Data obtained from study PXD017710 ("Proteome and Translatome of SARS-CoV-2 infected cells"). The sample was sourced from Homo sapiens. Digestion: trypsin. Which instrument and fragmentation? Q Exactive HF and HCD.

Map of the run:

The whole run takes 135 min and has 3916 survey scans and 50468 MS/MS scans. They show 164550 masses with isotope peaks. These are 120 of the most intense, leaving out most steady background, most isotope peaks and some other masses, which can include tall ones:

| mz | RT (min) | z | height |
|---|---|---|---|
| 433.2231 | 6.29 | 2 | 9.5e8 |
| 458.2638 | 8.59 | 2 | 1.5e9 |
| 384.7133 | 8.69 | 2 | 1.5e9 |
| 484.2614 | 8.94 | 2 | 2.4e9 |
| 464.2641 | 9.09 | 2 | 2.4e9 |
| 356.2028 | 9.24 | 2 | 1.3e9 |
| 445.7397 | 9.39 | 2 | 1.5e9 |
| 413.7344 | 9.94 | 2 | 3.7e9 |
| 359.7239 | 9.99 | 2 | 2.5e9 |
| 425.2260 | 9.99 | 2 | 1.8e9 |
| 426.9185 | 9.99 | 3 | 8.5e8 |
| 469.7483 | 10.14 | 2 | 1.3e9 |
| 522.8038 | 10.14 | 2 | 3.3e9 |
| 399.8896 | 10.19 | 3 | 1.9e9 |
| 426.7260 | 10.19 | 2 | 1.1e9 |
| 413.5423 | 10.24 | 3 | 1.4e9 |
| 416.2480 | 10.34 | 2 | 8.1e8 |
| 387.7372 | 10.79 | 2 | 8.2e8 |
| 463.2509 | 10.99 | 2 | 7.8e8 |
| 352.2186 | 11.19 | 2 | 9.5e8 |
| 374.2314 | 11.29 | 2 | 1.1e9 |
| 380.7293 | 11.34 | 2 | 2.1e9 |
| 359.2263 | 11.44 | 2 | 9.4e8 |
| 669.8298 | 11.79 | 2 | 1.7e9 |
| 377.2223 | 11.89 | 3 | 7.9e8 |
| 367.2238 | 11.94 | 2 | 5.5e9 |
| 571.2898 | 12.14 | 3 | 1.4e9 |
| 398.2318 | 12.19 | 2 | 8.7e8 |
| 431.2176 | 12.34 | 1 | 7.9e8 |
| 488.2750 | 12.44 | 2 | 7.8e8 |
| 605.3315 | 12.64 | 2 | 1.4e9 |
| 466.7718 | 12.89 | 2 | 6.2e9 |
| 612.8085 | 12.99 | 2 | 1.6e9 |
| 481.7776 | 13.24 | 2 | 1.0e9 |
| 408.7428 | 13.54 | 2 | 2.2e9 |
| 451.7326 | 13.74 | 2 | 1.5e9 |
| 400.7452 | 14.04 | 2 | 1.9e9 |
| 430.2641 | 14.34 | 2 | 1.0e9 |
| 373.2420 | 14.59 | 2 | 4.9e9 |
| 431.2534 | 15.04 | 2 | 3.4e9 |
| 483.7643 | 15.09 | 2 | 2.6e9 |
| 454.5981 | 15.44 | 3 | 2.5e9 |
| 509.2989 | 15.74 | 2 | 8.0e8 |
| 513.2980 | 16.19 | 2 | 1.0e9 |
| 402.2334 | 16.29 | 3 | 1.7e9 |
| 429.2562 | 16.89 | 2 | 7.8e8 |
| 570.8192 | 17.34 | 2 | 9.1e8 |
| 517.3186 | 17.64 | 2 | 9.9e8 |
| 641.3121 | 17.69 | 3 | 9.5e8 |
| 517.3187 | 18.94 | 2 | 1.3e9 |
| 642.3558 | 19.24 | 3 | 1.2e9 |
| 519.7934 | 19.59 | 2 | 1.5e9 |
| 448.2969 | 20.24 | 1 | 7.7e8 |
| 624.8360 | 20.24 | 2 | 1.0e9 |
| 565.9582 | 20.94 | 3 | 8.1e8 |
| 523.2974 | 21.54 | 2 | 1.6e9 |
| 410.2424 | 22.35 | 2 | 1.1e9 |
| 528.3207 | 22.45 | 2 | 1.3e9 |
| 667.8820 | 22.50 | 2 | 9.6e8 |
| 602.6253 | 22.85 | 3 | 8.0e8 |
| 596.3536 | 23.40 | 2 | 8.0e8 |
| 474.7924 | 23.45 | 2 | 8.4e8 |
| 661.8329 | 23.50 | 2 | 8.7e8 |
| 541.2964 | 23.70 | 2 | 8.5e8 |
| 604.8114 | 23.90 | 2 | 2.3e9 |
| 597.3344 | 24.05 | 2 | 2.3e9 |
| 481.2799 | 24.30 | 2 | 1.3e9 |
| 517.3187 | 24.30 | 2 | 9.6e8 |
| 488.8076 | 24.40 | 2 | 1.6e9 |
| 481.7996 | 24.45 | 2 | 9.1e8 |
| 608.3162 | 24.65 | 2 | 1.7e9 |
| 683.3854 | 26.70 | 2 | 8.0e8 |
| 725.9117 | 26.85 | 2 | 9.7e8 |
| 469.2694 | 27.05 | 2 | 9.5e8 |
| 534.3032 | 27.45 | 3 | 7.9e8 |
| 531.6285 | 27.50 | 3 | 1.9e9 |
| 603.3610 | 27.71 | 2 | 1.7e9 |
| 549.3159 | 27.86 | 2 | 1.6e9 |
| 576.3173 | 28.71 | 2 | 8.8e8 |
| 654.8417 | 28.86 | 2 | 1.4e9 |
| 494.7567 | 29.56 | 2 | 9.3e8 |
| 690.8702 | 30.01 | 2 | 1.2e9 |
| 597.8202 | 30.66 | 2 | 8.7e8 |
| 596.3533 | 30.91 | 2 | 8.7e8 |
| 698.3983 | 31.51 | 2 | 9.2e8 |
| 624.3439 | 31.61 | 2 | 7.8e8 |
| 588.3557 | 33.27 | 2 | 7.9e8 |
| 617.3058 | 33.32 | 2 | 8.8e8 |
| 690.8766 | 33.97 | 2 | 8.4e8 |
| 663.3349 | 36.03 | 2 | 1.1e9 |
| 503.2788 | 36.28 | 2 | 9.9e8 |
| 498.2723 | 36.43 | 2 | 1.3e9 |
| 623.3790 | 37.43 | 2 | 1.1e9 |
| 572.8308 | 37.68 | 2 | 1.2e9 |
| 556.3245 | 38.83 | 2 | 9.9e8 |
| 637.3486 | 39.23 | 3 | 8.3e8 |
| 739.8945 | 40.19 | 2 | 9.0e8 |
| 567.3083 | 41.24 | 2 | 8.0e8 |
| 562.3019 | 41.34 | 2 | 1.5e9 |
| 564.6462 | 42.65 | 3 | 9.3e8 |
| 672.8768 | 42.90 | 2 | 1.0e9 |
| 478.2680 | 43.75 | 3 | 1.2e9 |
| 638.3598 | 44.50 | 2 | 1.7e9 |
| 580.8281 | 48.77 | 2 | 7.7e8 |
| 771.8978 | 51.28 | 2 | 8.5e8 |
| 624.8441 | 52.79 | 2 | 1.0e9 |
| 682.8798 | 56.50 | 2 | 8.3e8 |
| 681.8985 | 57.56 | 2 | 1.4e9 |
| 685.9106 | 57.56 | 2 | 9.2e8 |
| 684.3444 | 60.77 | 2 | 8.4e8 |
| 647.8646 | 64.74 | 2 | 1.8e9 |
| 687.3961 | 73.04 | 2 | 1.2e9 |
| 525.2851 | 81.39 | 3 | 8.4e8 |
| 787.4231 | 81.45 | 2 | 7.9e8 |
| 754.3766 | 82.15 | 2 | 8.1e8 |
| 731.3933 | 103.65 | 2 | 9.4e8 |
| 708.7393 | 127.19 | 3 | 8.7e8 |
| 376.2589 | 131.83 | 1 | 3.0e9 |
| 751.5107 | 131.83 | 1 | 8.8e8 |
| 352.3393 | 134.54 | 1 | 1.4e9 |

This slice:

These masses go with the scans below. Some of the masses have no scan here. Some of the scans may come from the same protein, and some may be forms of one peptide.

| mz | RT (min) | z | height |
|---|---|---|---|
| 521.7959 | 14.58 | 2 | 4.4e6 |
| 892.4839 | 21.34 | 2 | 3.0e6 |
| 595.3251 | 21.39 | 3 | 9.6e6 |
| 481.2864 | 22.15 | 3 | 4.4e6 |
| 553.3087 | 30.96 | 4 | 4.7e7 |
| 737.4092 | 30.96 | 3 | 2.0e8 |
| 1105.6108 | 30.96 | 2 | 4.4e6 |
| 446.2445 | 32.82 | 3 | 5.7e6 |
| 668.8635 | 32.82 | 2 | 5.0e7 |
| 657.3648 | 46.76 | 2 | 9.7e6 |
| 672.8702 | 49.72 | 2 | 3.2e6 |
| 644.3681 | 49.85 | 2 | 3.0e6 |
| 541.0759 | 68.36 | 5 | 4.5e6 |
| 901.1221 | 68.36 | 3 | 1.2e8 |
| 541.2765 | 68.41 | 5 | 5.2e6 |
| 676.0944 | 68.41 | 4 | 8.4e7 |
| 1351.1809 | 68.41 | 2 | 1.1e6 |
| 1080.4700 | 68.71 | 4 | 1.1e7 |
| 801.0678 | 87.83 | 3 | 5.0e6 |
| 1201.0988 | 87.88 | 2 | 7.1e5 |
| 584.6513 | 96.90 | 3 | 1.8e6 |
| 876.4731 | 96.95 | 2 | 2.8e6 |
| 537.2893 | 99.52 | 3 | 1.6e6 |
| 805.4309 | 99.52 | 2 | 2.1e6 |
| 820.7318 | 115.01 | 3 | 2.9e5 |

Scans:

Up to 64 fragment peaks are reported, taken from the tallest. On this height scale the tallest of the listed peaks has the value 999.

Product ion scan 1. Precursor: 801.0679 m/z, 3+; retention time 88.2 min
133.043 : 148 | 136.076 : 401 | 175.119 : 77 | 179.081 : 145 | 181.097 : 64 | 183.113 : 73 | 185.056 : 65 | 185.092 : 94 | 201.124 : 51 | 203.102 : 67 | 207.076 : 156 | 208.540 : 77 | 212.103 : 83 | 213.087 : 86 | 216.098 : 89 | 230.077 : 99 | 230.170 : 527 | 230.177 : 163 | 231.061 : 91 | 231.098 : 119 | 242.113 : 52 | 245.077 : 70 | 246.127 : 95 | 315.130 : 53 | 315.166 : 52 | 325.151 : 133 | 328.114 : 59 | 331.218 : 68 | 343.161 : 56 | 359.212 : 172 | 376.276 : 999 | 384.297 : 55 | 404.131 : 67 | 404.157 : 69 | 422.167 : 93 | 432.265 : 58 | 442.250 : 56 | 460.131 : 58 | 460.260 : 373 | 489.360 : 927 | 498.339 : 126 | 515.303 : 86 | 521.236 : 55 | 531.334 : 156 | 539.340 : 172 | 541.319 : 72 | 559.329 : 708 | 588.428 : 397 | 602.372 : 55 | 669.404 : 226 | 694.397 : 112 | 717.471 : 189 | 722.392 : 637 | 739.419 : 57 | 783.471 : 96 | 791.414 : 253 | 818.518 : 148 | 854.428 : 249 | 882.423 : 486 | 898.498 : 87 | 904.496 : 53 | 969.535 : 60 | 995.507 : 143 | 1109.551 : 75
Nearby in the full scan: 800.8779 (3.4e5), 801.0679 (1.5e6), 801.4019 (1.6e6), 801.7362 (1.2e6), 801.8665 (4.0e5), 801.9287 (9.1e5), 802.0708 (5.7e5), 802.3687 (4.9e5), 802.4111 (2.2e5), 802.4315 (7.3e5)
Fragment matches: 376.28 y1; 489.36 y2; 559.33 b3; 722.39 b4; 230.17 cleaved tag; 882.42 b5; 136.08 immonium Y; 588.43 y3; 460.26 b2; 854.43 a5; 717.47 y4; 359.21 b1; 531.33 a3; 818.52 y5; 133.04 immonium C(cam); 995.51 b6; 231.10 ET internal; 694.40 a4; 230.08 ND internal; 231.06 DD internal; 213.09 ET-H2O internal; 1109.55 b7; 183.11 TV-H2O internal; 541.32 b3-H2O; 245.08 DE internal; 331.22 a1; 203.10 ET-CO internal; 432.27 a2; 460.13 NDDD internal; 442.25 b2-H2O; 343.16 LND internal; 201.12 TV internal
Best candidate: (tmt)-ETVYC(cam)LNDDDETEVLK(tmt)
Probability: 0.99
Runners-up: none
Protein: X-ray repair cross-complementing protein 5 (XRCC5, P13010)

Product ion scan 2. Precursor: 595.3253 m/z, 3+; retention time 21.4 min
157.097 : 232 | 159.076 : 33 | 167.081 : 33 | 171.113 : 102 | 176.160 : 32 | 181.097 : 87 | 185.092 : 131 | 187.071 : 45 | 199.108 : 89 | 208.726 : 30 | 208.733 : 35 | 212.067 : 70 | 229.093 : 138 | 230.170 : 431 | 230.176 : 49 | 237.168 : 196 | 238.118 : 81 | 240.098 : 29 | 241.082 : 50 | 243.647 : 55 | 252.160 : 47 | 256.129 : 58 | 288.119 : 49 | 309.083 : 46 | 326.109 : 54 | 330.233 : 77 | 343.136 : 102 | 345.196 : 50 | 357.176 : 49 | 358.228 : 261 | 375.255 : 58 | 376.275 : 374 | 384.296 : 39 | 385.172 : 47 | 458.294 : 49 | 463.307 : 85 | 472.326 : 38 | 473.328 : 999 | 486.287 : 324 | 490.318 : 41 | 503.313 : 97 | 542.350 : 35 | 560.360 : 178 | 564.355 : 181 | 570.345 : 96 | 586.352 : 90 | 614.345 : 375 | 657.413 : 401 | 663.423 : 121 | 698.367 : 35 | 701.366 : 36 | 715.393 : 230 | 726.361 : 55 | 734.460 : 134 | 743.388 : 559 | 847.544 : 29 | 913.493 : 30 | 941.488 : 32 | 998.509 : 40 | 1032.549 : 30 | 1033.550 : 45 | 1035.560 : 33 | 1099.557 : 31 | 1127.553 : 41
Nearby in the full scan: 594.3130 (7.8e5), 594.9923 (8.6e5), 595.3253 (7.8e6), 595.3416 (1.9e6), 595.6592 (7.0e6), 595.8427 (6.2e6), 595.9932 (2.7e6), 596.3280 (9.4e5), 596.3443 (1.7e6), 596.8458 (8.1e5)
Fragment matches: 473.33 y2; 743.39 b4; 230.17 cleaved tag; 657.41 y4; 614.35 b3; 376.28 y1; 486.29 b2; 358.23 b1; 157.10 PS-CO internal; 715.39 a4; 237.17 y2++; 560.36 y3; 185.09 PS internal; 171.11 PT-CO internal; 586.35 a3; 199.11 PT internal; 181.10 PT-H2O internal; 238.12 PTG-H2O internal; 330.23 a1; 256.13 PTG internal; 726.36 b4-NH3; 288.12 TGE internal; 458.29 a2; 385.17 EPTG internal; 187.07 GE internal; 1127.55 b8; 998.51 b7; 542.35 y3-H2O; 159.08 TG internal; 167.08 PS-H2O internal; 941.49 b6; 1099.56 a8; 913.49 a6
Best candidate: (tmt)-QQQEPTGEPSPK(tmt)
Probability: 0.99
Runners-up: none
Protein: High mobility group protein HMGI-C (HMGA2, P52926)

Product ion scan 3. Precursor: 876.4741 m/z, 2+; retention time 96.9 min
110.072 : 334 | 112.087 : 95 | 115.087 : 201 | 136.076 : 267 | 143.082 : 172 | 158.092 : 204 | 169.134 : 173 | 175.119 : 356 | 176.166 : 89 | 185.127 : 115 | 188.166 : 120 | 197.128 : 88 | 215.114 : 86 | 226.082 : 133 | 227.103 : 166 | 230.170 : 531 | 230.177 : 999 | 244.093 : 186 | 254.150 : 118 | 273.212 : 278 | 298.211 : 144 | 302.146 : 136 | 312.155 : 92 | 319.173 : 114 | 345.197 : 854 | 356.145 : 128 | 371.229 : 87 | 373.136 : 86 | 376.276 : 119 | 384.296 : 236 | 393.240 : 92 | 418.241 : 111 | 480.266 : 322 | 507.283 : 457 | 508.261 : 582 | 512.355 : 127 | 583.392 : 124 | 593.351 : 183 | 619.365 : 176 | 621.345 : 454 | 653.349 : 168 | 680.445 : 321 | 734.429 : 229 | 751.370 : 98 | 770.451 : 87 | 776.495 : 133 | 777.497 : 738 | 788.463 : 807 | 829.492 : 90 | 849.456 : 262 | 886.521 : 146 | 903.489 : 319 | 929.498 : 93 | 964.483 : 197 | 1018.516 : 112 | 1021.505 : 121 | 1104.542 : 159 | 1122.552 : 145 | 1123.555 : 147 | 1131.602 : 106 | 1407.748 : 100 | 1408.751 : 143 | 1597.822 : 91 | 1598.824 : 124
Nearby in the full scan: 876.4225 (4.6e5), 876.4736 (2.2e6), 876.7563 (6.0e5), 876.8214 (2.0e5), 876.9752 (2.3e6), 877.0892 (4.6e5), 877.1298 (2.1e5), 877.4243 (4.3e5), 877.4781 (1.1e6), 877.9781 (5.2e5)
Fragment matches: 345.20 b1; 788.46 y8; 508.26 b2; 230.17 cleaved tag; 621.35 b3; 175.12 y1; 480.27 a2; 903.49 y9; 136.08 immonium Y; 849.46 b5; 734.43 b4; 158.09 y1-NH3; 964.48 b6; 593.35 a3; 1104.54 b8-H2O; 1123.56 b8 isotope; 1122.55 b8; 1408.75 y13 isotope; 302.15 y3-NH3; 1021.51 b7; 319.17 y3; 1018.52 y10; 418.24 y4; 1131.60 y11; 1407.75 y13; 112.09 immonium R-NH3; 371.23 GTLV internal; 770.45 y8-H2O; 215.11 y2-NH3
Best candidate: (tmt)-DYLLDDGTLVVSGR
Probability: 0.99
Runners-up: none
Protein: Translation initiation factor eIF2 assembly protein (CDC123, O75794)

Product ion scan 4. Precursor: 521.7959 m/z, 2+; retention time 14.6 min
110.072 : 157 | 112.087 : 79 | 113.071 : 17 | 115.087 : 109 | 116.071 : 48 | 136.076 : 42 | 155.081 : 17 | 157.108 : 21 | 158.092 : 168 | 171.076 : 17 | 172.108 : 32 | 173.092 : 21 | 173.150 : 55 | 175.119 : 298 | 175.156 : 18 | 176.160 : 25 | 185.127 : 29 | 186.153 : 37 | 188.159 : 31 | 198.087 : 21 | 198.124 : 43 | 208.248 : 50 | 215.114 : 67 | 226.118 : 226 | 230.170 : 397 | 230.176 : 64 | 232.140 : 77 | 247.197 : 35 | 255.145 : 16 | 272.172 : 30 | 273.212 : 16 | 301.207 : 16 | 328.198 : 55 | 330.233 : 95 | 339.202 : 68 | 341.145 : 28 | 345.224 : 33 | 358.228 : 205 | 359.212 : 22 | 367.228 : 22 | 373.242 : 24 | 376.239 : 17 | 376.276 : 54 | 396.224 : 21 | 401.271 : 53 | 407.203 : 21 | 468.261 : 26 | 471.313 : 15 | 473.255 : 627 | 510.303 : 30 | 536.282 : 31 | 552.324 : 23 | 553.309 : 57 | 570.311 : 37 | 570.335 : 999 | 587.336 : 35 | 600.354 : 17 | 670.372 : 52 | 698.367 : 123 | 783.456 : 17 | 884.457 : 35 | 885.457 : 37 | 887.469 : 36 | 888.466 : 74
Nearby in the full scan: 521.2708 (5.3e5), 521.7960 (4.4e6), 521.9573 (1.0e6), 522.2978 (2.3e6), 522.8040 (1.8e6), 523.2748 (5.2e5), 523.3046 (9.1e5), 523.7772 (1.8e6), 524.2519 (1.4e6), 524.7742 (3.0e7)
Fragment matches: 570.34 y5; 473.26 b2; 230.17 cleaved tag; 175.12 y1; 226.12 PQ internal; 358.23 b1; 158.09 y1-NH3; 698.37 b4; 330.23 a1; 112.09 immonium R-NH3; 232.14 y2; 339.20 PQL internal; 215.11 y2-NH3; 553.31 y5-NH3; 328.20 y3-NH3; 670.37 a4; 198.12 PQ-CO internal; 570.31 b3; 345.22 y3; 341.15 DPQ internal; 396.22 PQLG internal; 157.11 y1-H2O
Best candidate: (tmt)-QDPQLGR
Probability: 0.99
Runners-up: none
Protein: Nucleotide exchange factor SIL1 (SIL1, Q9H173)

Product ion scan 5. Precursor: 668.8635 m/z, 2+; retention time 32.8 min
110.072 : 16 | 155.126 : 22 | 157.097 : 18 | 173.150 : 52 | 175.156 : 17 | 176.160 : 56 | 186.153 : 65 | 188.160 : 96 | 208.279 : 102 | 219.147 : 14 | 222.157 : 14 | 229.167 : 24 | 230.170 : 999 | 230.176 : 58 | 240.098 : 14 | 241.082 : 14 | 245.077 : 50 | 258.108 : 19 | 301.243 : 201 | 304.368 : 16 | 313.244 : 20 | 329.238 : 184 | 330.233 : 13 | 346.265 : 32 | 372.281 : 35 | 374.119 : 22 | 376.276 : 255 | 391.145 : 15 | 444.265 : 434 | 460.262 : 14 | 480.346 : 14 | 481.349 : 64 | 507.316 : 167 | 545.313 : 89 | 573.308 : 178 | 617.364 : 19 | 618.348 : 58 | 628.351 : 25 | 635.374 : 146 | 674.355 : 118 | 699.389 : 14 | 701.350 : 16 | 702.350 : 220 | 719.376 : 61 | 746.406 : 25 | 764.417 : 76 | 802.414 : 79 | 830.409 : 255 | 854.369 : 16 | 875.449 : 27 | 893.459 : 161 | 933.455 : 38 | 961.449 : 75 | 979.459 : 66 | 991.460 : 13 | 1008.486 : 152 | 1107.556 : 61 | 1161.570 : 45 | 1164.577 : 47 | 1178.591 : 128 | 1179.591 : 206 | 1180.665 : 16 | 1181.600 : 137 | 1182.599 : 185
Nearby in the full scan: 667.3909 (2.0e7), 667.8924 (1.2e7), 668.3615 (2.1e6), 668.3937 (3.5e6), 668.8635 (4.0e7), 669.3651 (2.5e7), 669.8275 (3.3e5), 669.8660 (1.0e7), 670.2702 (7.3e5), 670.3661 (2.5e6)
Fragment matches: 230.17 cleaved tag; 444.27 b2; 830.41 b5; 376.28 y1; 702.35 b4; 301.24 a1; 329.24 b1; 573.31 b3; 507.32 y2; 893.46 y5; 1008.49 y6; 635.37 y3; 674.36 a4; 545.31 a3; 802.41 a5; 764.42 y4; 961.45 b6; 618.35 y3-NH3; 245.08 DE internal; 933.46 a6; 875.45 y5-H2O; 746.41 y4-H2O; 374.12 DEE internal; 258.11 EQ internal; 617.36 y3-H2O; 240.10 EQ-H2O internal; 991.46 y6-NH3
Best candidate: (tmt)-VDEEQMK(tmt)
Probability: 0.99
Runners-up: none
Protein: X-ray repair cross-complementing protein 5 (XRCC5, P13010)

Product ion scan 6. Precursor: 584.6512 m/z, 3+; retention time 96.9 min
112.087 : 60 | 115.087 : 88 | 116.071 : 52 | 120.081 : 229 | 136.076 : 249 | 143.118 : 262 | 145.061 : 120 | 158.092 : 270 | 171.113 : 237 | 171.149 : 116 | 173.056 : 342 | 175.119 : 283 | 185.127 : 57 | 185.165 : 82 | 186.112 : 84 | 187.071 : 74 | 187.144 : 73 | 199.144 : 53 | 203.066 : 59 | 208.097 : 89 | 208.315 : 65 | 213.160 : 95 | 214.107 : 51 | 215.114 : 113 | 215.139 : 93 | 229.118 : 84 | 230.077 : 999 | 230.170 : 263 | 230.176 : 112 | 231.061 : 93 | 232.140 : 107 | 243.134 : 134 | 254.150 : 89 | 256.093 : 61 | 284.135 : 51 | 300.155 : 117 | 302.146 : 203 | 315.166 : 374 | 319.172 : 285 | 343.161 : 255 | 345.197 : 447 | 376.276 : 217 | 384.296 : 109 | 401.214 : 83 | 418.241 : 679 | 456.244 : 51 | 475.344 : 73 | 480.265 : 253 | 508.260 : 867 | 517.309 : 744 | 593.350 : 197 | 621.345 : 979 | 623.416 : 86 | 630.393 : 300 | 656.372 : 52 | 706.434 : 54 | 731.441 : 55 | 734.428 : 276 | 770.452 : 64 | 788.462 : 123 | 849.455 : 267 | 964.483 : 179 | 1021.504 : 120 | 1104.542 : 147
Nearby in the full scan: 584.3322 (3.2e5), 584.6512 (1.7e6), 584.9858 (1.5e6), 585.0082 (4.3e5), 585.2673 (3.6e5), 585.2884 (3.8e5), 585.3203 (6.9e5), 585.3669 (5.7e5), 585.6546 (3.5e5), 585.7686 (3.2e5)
The same neutral mass as scan 3, at another charge and at about the same time. The peaks in common include scan 3's b4, b5, b6, b7, y1, y3, y4 and y8.
Fragment matches: 621.35 b3; 508.26 b2; 517.31 y5; 418.24 y4; 345.20 b1; 173.06 DG internal; 630.39 y6; 319.17 y3; 175.12 y1; 734.43 b4; 158.09 y1-NH3; 849.46 b5; 230.17 cleaved tag; 480.27 a2; 136.08 immonium Y; 302.15 y3-NH3; 593.35 a3; 964.48 b6; 1104.54 b8-H2O; 788.46 y8; 145.06 SG internal; 1021.50 b7; 171.15 VV-CO internal; 215.11 y2-NH3; 232.14 y2; 213.16 LV internal; 215.14 TL internal; 231.06 DD internal; 229.12 LD internal; 401.21 y4-NH3; 185.17 LV-CO internal; 187.14 TL-CO internal; 770.45 y8-H2O; 112.09 immonium R-NH3; 203.07 DD-CO internal; 731.44 y7; 706.43 a4; 199.14 VV internal
Best candidate: (tmt)-DYLLDDGTLVVSGR
Probability: 0.99
Runners-up: none
Protein: Translation initiation factor eIF2 assembly protein (CDC123, O75794)

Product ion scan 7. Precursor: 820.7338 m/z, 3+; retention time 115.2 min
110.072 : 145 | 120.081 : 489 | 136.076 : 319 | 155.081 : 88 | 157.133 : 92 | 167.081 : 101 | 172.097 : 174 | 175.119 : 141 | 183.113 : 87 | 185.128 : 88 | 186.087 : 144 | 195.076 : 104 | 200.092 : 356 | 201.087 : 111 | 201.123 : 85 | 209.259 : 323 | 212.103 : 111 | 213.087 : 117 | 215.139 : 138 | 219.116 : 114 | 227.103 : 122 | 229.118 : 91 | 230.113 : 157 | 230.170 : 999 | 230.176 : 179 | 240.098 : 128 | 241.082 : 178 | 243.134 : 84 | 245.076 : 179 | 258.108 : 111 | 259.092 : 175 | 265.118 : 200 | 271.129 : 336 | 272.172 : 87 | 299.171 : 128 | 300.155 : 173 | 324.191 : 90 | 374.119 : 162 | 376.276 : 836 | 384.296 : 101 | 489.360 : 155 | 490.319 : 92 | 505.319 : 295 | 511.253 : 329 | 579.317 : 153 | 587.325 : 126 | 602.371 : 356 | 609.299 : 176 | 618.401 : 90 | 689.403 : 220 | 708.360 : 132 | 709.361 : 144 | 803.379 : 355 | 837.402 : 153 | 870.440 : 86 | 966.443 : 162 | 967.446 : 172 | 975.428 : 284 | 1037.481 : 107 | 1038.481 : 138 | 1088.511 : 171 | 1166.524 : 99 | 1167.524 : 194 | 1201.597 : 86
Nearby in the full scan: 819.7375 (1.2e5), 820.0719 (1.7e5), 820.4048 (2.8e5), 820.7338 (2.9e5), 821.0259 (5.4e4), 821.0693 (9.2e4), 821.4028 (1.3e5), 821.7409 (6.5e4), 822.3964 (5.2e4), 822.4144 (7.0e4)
Fragment matches: 230.17 cleaved tag; 376.28 y1; 120.08 immonium F; 602.37 y3; 505.32 y2; 689.40 y4; 1167.52 b8 isotope; 967.45 y15-NH3++; 966.44 b6; 579.32 b3; 837.40 b5; 709.36 b4 isotope; 1038.48 b7 isotope; 708.36 b4; 1037.48 b7; 1166.52 b8
Best candidate: (tmt)-MFAEEEAELTQ(deam)EMSPEK(tmt) via the M+2 peak
Probability: 0.85
Runners-up: none
Protein: Nucleotide exchange factor SIL1 (SIL1, Q9H173)

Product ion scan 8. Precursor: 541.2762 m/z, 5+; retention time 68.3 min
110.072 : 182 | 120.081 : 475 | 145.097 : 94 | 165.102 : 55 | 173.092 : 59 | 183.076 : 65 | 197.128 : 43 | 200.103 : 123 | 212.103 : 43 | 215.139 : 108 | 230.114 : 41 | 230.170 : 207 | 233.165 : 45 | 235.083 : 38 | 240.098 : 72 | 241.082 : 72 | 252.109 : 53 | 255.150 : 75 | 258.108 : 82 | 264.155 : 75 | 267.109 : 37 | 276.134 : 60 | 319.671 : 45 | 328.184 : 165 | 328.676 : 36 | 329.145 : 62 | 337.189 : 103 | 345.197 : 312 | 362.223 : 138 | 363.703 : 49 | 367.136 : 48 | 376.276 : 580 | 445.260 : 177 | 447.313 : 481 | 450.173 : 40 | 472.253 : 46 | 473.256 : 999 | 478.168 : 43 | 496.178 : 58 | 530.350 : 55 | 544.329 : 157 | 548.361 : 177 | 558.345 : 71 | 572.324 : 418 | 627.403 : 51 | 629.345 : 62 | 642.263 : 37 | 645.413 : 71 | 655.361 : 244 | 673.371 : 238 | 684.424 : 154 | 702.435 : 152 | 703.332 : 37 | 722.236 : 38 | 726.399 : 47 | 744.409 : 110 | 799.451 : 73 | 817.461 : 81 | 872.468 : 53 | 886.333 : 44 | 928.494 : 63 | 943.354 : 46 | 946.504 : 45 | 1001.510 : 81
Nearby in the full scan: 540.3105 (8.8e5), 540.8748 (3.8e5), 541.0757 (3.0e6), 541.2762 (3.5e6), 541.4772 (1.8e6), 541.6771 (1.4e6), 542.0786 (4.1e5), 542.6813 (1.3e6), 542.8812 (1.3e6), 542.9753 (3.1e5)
Fragment matches: 473.26 b2; 376.28 y1; 447.31 y2; 120.08 immonium F; 572.32 b3; 345.20 b1; 655.36 b4-H2O; 673.37 b4; 230.17 cleaved tag; 110.07 immonium H; 445.26 a2; 548.36 y3; 544.33 a3; 684.42 y5-H2O; 702.44 y5; 200.10 AQ internal; 744.41 b5; 145.10 TA-CO internal; 258.11 QE internal; 817.46 y6; 1001.51 b7; 799.45 y6-H2O; 240.10 QE-H2O internal; 645.41 y4; 928.49 y7-H2O; 329.15 AQE internal; 276.13 FQ internal; 173.09 TA internal; 496.18 DNHE internal; 530.35 y3-H2O; 252.11 NH internal; 872.47 b6; 627.40 y4-H2O; 367.14 DNH internal; 726.40 b5-H2O; 946.50 y7; 230.11 QE-CO internal; 267.11 HE internal
Best candidate: (tmt)-DQVTAQEIFQDNHEDGPTAK(tmt) via the M+1 peak
Probability: 0.98
Runners-up: none
Protein: X-ray repair cross-complementing protein 5 (XRCC5, P13010)

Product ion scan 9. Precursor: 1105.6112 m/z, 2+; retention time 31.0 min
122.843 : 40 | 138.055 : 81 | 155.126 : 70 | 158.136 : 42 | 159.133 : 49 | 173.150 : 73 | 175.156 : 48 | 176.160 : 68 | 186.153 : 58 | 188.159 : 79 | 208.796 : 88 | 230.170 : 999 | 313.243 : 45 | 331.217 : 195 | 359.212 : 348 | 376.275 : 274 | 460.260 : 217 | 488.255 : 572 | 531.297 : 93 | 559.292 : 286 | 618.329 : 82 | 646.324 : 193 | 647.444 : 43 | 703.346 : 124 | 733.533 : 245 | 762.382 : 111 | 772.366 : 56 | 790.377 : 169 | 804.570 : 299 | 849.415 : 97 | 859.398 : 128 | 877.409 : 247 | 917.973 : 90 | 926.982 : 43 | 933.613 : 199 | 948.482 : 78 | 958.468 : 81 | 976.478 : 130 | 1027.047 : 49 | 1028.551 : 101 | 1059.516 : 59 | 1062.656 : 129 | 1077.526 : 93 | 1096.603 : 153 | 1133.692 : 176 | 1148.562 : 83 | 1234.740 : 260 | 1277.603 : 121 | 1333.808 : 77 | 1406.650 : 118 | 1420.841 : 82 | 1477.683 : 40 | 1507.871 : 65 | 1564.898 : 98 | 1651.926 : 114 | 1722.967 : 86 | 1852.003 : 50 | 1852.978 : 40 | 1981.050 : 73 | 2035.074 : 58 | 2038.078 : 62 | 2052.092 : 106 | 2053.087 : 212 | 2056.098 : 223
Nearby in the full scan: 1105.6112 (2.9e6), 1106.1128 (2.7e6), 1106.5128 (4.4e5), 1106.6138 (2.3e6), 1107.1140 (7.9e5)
Fragment matches: 230.17 cleaved tag; 488.26 b2; 359.21 b1; 804.57 y3; 559.29 b3; 376.28 y1; 1234.74 y7; 877.41 b7; 733.53 y2; 460.26 a2; 933.61 y4; 331.22 a1; 646.32 b4; 1133.69 y6; 790.38 b6; 1096.60 precursor-H2O++; 976.48 b8; 1062.66 y5; 859.40 b7-H2O; 703.35 b5; 1277.60 b11; 1406.65 b12; 1651.93 y12; 762.38 a6; 1564.90 y11; 849.42 a7; 1077.53 b9; 531.30 a3; 917.97 b14++; 1722.97 y13; 1148.56 b10; 618.33 a4; 1420.84 y9; 958.47 b8-H2O; 948.48 a8; 1333.81 y8; 1507.87 y10; 1059.52 b9-H2O; 772.37 b6-H2O; 1852.00 y14; 1477.68 b13
Best candidate: (tmt)-EEASGSSVTAEEAK(tmt)K(tmt)
Probability: 0.99
Runners-up: none
Protein: X-ray repair cross-complementing protein 5 (XRCC5, P13010)

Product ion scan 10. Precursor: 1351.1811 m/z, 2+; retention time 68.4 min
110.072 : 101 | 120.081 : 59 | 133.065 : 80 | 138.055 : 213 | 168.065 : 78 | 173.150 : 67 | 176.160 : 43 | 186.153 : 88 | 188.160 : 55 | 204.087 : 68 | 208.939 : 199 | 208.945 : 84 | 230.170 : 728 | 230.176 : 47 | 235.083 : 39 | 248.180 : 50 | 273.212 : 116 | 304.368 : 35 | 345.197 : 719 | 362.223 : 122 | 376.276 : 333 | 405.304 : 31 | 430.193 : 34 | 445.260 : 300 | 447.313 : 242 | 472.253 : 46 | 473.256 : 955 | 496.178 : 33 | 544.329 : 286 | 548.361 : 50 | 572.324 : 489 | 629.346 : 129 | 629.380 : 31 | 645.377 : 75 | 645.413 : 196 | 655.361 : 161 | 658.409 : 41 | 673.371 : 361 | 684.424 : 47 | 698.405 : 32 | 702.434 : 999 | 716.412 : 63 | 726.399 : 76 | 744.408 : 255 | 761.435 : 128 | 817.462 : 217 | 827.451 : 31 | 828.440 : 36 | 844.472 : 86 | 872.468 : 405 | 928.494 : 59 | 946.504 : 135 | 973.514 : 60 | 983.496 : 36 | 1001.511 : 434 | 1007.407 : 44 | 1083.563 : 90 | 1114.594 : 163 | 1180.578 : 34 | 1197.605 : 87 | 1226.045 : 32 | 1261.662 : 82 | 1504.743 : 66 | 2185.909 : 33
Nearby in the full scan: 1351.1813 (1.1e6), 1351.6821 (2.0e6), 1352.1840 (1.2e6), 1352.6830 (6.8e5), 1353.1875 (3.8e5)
Fragment matches: 702.43 y5; 473.26 b2; 230.17 cleaved tag; 345.20 b1; 572.32 b3; 1001.51 b7; 872.47 b6; 673.37 b4; 376.28 y1; 445.26 a2; 544.33 a3; 744.41 b5; 447.31 y2; 817.46 y6; 645.41 y4; 1114.59 b8; 655.36 b4-H2O; 946.50 y7; 110.07 immonium H; 1083.56 y8; 1197.61 y9; 844.47 a6; 1261.66 b9; 726.40 b5-H2O; 645.38 a4; 1504.74 b11; 716.41 a5; 973.51 a7; 928.49 y7-H2O; 120.08 immonium F; 548.36 y3; 684.42 y5-H2O; 983.50 b7-H2O; 1180.58 y9-NH3; 430.19 TAQE internal; 496.18 DNHE internal
Best candidate: (tmt)-DQVTAQEIFQDNHEDGPTAK(tmt)
Probability: 0.99
Runners-up: none
Protein: X-ray repair cross-complementing protein 5 (XRCC5, P13010)

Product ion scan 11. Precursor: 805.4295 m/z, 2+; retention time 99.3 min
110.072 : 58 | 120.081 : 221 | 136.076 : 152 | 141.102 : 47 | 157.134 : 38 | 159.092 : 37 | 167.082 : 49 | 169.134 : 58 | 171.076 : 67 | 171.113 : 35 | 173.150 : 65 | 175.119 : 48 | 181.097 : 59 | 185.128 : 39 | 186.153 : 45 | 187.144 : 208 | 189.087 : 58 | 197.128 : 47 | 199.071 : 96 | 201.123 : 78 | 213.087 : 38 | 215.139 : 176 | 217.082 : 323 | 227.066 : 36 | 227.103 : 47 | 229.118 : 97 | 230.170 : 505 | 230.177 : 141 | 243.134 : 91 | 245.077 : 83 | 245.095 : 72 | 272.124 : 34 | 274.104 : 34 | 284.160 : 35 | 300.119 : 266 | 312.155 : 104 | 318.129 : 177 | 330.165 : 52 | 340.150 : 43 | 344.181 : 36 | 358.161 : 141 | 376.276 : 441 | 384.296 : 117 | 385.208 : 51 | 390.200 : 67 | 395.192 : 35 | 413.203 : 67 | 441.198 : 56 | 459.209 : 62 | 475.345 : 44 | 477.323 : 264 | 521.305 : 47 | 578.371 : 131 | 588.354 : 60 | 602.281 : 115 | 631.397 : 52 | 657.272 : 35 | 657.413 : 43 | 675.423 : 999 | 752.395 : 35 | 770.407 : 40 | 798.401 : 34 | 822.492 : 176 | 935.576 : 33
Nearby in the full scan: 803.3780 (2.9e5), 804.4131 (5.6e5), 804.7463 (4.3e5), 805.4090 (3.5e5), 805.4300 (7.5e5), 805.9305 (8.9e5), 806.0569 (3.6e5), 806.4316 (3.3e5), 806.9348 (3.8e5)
Fragment matches: 675.42 y4; 230.17 cleaved tag; 376.28 y1; 217.08 b2; 300.12 b3-H2O; 477.32 y2; 120.08 immonium F; 187.14 TL-CO internal; 318.13 b3; 822.49 y5; 215.14 TL internal; 358.16 LED internal; 578.37 y3; 312.16 DTL-H2O internal; 229.12 DL internal; 199.07 b2-H2O; 243.13 LE internal; 245.08 ED internal; 201.12 DL-CO internal; 413.20 b4-H2O; 459.21 DTLE internal; 189.09 a2; 330.17 DTL internal; 197.13 TL-H2O internal; 340.15 LED-H2O internal; 657.41 y4-H2O; 344.18 TLE internal; 227.07 ED-H2O internal; 657.27 b6-H2O; 935.58 y6
Best candidate: TDTLEDLFPTTK(tmt)
Probability: 0.99
Runners-up: none
Protein: X-ray repair cross-complementing protein 5 (XRCC5, P13010)

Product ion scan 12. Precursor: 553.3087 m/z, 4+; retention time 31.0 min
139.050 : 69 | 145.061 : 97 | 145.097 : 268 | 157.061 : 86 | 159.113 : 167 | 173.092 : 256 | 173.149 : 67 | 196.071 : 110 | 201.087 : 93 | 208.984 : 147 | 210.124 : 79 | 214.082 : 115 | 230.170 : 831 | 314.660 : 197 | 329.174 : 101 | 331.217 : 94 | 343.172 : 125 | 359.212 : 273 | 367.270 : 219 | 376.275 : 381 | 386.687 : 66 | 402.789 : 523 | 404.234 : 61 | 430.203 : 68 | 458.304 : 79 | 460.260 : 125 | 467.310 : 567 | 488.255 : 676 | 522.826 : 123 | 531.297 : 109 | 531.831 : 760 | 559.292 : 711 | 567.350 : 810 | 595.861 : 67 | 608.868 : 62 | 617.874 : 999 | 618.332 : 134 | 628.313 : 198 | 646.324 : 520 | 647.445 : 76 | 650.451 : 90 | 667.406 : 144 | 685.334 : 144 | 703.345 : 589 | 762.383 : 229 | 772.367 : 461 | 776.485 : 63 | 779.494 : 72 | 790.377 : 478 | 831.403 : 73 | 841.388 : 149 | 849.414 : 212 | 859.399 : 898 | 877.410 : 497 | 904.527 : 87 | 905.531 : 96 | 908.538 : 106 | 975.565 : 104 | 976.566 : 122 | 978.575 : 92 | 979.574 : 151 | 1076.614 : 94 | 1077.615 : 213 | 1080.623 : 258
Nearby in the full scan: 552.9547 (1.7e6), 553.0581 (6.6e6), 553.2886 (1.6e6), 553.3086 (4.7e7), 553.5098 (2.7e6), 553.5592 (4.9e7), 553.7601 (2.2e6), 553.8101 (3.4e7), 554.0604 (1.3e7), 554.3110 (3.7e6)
The same neutral mass as scan 9, in a different charge state and at about the same time. Shared peaks include scan 9's b1, b2, b3, b4, b5, b6, b7 and y1.
Fragment matches: 617.87 y7++; 859.40 b7-H2O; 230.17 cleaved tag; 567.35 y6++; 531.83 y5++; 559.29 b3; 488.26 b2; 703.35 b5; 467.31 y4++; 402.79 y3++; 646.32 b4; 877.41 b7; 790.38 b6; 772.37 b6-H2O; 376.28 y1; 359.21 b1; 145.10 TA-CO internal; 173.09 TA internal; 762.38 a6; 367.27 y2++; 849.41 a7; 628.31 b4-H2O; 685.33 b5-H2O; 667.41 y8++; 618.33 a4; 460.26 a2; 522.83 y5-H2O++; 531.30 a3; 145.06 SG internal; 331.22 a1; 201.09 EA internal; 458.30 y4-H2O++; 608.87 y7-H2O++
Best candidate: (tmt)-EEASGSSVTAEEAK(tmt)K(tmt)
Probability: 0.99
Runners-up: none
Protein: X-ray repair cross-complementing protein 5 (XRCC5, P13010)

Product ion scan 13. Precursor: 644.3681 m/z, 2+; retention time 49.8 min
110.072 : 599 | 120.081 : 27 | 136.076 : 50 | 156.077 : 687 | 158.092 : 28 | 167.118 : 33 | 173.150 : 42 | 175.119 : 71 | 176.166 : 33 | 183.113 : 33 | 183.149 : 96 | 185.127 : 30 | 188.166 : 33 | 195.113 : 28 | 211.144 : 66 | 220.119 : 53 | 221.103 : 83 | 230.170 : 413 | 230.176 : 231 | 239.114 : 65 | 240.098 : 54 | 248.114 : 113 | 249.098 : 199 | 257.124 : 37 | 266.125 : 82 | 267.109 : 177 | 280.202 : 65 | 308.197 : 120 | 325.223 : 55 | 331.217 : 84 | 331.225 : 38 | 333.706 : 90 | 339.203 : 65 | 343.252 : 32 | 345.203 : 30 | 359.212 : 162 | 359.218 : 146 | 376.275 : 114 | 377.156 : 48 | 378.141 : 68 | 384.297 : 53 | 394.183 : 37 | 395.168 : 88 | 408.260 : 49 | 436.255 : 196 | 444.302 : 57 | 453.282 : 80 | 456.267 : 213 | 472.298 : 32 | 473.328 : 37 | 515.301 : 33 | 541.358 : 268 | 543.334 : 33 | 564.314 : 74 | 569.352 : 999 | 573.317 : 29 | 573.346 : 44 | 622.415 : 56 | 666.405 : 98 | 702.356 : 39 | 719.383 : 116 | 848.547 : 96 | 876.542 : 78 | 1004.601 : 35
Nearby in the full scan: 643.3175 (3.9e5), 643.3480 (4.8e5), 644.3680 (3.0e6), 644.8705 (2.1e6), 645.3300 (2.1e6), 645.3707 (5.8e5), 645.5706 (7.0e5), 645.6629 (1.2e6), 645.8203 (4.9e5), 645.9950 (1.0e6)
Fragment matches: 569.35 b3; 156.08 y1; 110.07 immonium H; 230.17 cleaved tag; 541.36 a3; 456.27 b2; 436.26 PPIQ internal; 267.11 y2-NH3; 359.21 b1; 308.20 PLP internal; 719.38 y6; 666.41 b4; 183.15 PL-CO internal; 848.55 a6; 395.17 y3-NH3; 331.22 a1; 266.13 y2-H2O; 876.54 b6; 564.31 PPIQQ internal; 211.14 PL internal; 339.20 PIQ internal; 702.36 y6-NH3; 257.12 QQ internal; 394.18 y3-H2O; 1004.60 b7; 167.12 PP-CO internal; 195.11 PP internal
Best candidate: (tmt)-EPLPPIQQH
Probability: 0.99
Runners-up: none
Protein: X-ray repair cross-complementing protein 5 (XRCC5, P13010)

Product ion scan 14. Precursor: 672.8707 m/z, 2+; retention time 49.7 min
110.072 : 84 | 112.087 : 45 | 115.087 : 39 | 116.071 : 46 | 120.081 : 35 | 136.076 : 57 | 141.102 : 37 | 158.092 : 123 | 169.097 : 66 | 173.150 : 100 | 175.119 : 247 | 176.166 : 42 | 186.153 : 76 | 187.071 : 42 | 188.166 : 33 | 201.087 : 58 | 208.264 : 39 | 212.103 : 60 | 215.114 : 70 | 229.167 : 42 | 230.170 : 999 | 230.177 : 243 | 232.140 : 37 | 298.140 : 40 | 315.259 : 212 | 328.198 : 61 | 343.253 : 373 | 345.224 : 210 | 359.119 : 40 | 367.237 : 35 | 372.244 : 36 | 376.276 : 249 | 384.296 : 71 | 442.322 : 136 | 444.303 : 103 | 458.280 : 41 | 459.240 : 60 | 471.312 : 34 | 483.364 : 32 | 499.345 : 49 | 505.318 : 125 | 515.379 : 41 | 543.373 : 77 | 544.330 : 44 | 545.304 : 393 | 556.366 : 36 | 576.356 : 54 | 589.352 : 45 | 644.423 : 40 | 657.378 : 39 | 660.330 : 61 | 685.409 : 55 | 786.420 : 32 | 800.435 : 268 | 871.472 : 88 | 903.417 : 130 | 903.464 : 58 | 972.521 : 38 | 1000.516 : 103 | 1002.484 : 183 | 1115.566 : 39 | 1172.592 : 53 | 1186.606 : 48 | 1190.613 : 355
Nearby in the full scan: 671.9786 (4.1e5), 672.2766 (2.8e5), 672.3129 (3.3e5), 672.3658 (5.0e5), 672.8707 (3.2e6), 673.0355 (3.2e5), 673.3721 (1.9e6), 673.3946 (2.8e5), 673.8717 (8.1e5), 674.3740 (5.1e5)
Fragment matches: 230.17 cleaved tag; 545.30 y5; 343.25 b1; 800.44 b6; 175.12 y1; 315.26 a1; 345.22 y3; 1002.48 y10; 442.32 b2; 903.42 y9; 158.09 y1-NH3; 1000.52 b8; 871.47 b7; 215.11 y2-NH3; 660.33 y6; 328.20 y3-NH3; 201.09 AE internal; 685.41 b5; 499.35 b3; 112.09 immonium R-NH3; 187.07 GE internal; 359.12 GGED internal; 972.52 a8; 232.14 y2; 556.37 b4
Best candidate: (tmt)-IVGGEDAELGR
Probability: 0.99
Runners-up: none
Protein: Testisin (PRSS21, Q9Y6M0)

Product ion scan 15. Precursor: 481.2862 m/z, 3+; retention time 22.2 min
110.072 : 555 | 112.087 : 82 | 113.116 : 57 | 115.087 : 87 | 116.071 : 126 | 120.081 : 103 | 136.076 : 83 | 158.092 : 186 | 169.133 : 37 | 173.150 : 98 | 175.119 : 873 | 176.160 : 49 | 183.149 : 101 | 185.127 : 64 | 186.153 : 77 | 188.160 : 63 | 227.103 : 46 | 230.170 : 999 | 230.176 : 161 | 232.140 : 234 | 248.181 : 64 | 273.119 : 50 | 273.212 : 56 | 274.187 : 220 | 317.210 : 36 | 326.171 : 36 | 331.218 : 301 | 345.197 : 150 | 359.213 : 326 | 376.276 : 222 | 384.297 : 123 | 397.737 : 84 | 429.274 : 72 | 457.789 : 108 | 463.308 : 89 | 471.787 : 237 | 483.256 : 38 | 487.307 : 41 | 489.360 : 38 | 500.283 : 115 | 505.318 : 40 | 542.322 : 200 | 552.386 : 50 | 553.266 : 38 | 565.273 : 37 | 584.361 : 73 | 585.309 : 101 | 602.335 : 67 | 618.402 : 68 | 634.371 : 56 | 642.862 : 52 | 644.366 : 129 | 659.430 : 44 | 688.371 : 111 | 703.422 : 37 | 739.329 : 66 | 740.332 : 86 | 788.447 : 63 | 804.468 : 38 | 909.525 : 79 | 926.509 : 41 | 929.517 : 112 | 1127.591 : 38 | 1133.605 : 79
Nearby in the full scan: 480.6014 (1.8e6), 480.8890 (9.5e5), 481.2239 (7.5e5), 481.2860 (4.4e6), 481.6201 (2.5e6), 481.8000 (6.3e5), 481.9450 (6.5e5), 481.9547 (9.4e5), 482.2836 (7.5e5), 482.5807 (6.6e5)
Fragment matches: 230.17 cleaved tag; 175.12 y1; 359.21 b1; 331.22 a1; 471.79 b4++; 542.32 y7++; 158.09 y1-NH3; 500.28 y4; 585.31 b3; 112.09 immonium R-NH3; 909.53 PEK(tmt)PID internal; 584.36 PEK(tmt) internal; 429.27 y5++; 634.37 b7++; 273.12 y2-NH3; 483.26 y4-NH3; 326.17 PID internal
Best candidate: (tmt)-EPEK(tmt)PIDR
Probability: 0.95
Runners-up: none
Protein: Isoform 2 of Histone deacetylase complex subunit SAP18 (SAP18, O00422-2) (or a close relative)

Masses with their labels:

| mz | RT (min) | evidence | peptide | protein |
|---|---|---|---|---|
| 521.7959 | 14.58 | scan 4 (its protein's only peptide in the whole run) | (tmt)-QDPQLGR | SIL1 (rests on one peptide) |
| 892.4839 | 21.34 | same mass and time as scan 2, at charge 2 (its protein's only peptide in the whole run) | (tmt)-QQQEPTGEPSPK(tmt) | HMGA2 (rests on one peptide) |
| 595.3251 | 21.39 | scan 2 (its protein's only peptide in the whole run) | (tmt)-QQQEPTGEPSPK(tmt) | HMGA2 (rests on one peptide) |
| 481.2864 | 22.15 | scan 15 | (tmt)-EPEK(tmt)PIDR | SAP18 (or a close relative) |
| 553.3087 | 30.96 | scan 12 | (tmt)-EEASGSSVTAEEAK(tmt)K(tmt) | XRCC5 |
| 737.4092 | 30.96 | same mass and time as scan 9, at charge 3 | (tmt)-EEASGSSVTAEEAK(tmt)K(tmt) | XRCC5 |
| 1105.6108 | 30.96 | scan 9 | (tmt)-EEASGSSVTAEEAK(tmt)K(tmt) | XRCC5 |
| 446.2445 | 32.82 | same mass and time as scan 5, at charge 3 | (tmt)-VDEEQMK(tmt) | XRCC5 |
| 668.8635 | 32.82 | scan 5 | (tmt)-VDEEQMK(tmt) | XRCC5 |
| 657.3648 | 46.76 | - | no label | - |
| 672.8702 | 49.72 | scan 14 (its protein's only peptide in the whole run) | (tmt)-IVGGEDAELGR | PRSS21 (rests on one peptide) |
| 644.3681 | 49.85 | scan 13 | (tmt)-EPLPPIQQH | XRCC5 |
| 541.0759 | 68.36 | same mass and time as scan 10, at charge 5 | (tmt)-DQVTAQEIFQDNHEDGPTAK(tmt) | XRCC5 |
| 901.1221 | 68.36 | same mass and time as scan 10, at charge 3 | (tmt)-DQVTAQEIFQDNHEDGPTAK(tmt) | XRCC5 |
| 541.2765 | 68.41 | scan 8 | (tmt)-DQVTAQEIFQDNHEDGPTAK(tmt) via the M+1 peak | XRCC5 |
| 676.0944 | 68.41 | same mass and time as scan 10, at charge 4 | (tmt)-DQVTAQEIFQDNHEDGPTAK(tmt) | XRCC5 |
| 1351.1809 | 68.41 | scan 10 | (tmt)-DQVTAQEIFQDNHEDGPTAK(tmt) | XRCC5 |
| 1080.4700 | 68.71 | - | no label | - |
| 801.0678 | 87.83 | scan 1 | (tmt)-ETVYC(cam)LNDDDETEVLK(tmt) | XRCC5 |
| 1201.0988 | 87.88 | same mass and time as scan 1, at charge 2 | (tmt)-ETVYC(cam)LNDDDETEVLK(tmt) | XRCC5 |
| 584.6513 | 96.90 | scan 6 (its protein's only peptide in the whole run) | (tmt)-DYLLDDGTLVVSGR | CDC123 (rests on one peptide) |
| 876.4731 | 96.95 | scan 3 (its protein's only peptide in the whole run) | (tmt)-DYLLDDGTLVVSGR | CDC123 (rests on one peptide) |
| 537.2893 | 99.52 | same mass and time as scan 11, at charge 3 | TDTLEDLFPTTK(tmt) | XRCC5 |
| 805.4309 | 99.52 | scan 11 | TDTLEDLFPTTK(tmt) | XRCC5 |
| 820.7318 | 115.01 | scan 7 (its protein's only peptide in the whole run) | (tmt)-MFAEEEAELTQ(deam)EMSPEK(tmt) via the M+2 peak | SIL1 (rests on one peptide) |

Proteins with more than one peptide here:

- Scans 1, 5, 8, 9, 10, 11, 12 and 13: 6 peptides of X-ray repair cross-complementing protein 5 (XRCC5, P13010). These scans cover residues 292-307, 326-332, 470-481, 503-511, 546-565 and 689-703 of its 732 residues.
- Scans 4 and 7: 2 peptides of Nucleotide exchange factor SIL1 (SIL1, Q9H173). These scans cover residues 344-360 and 414-420 of its 461 residues.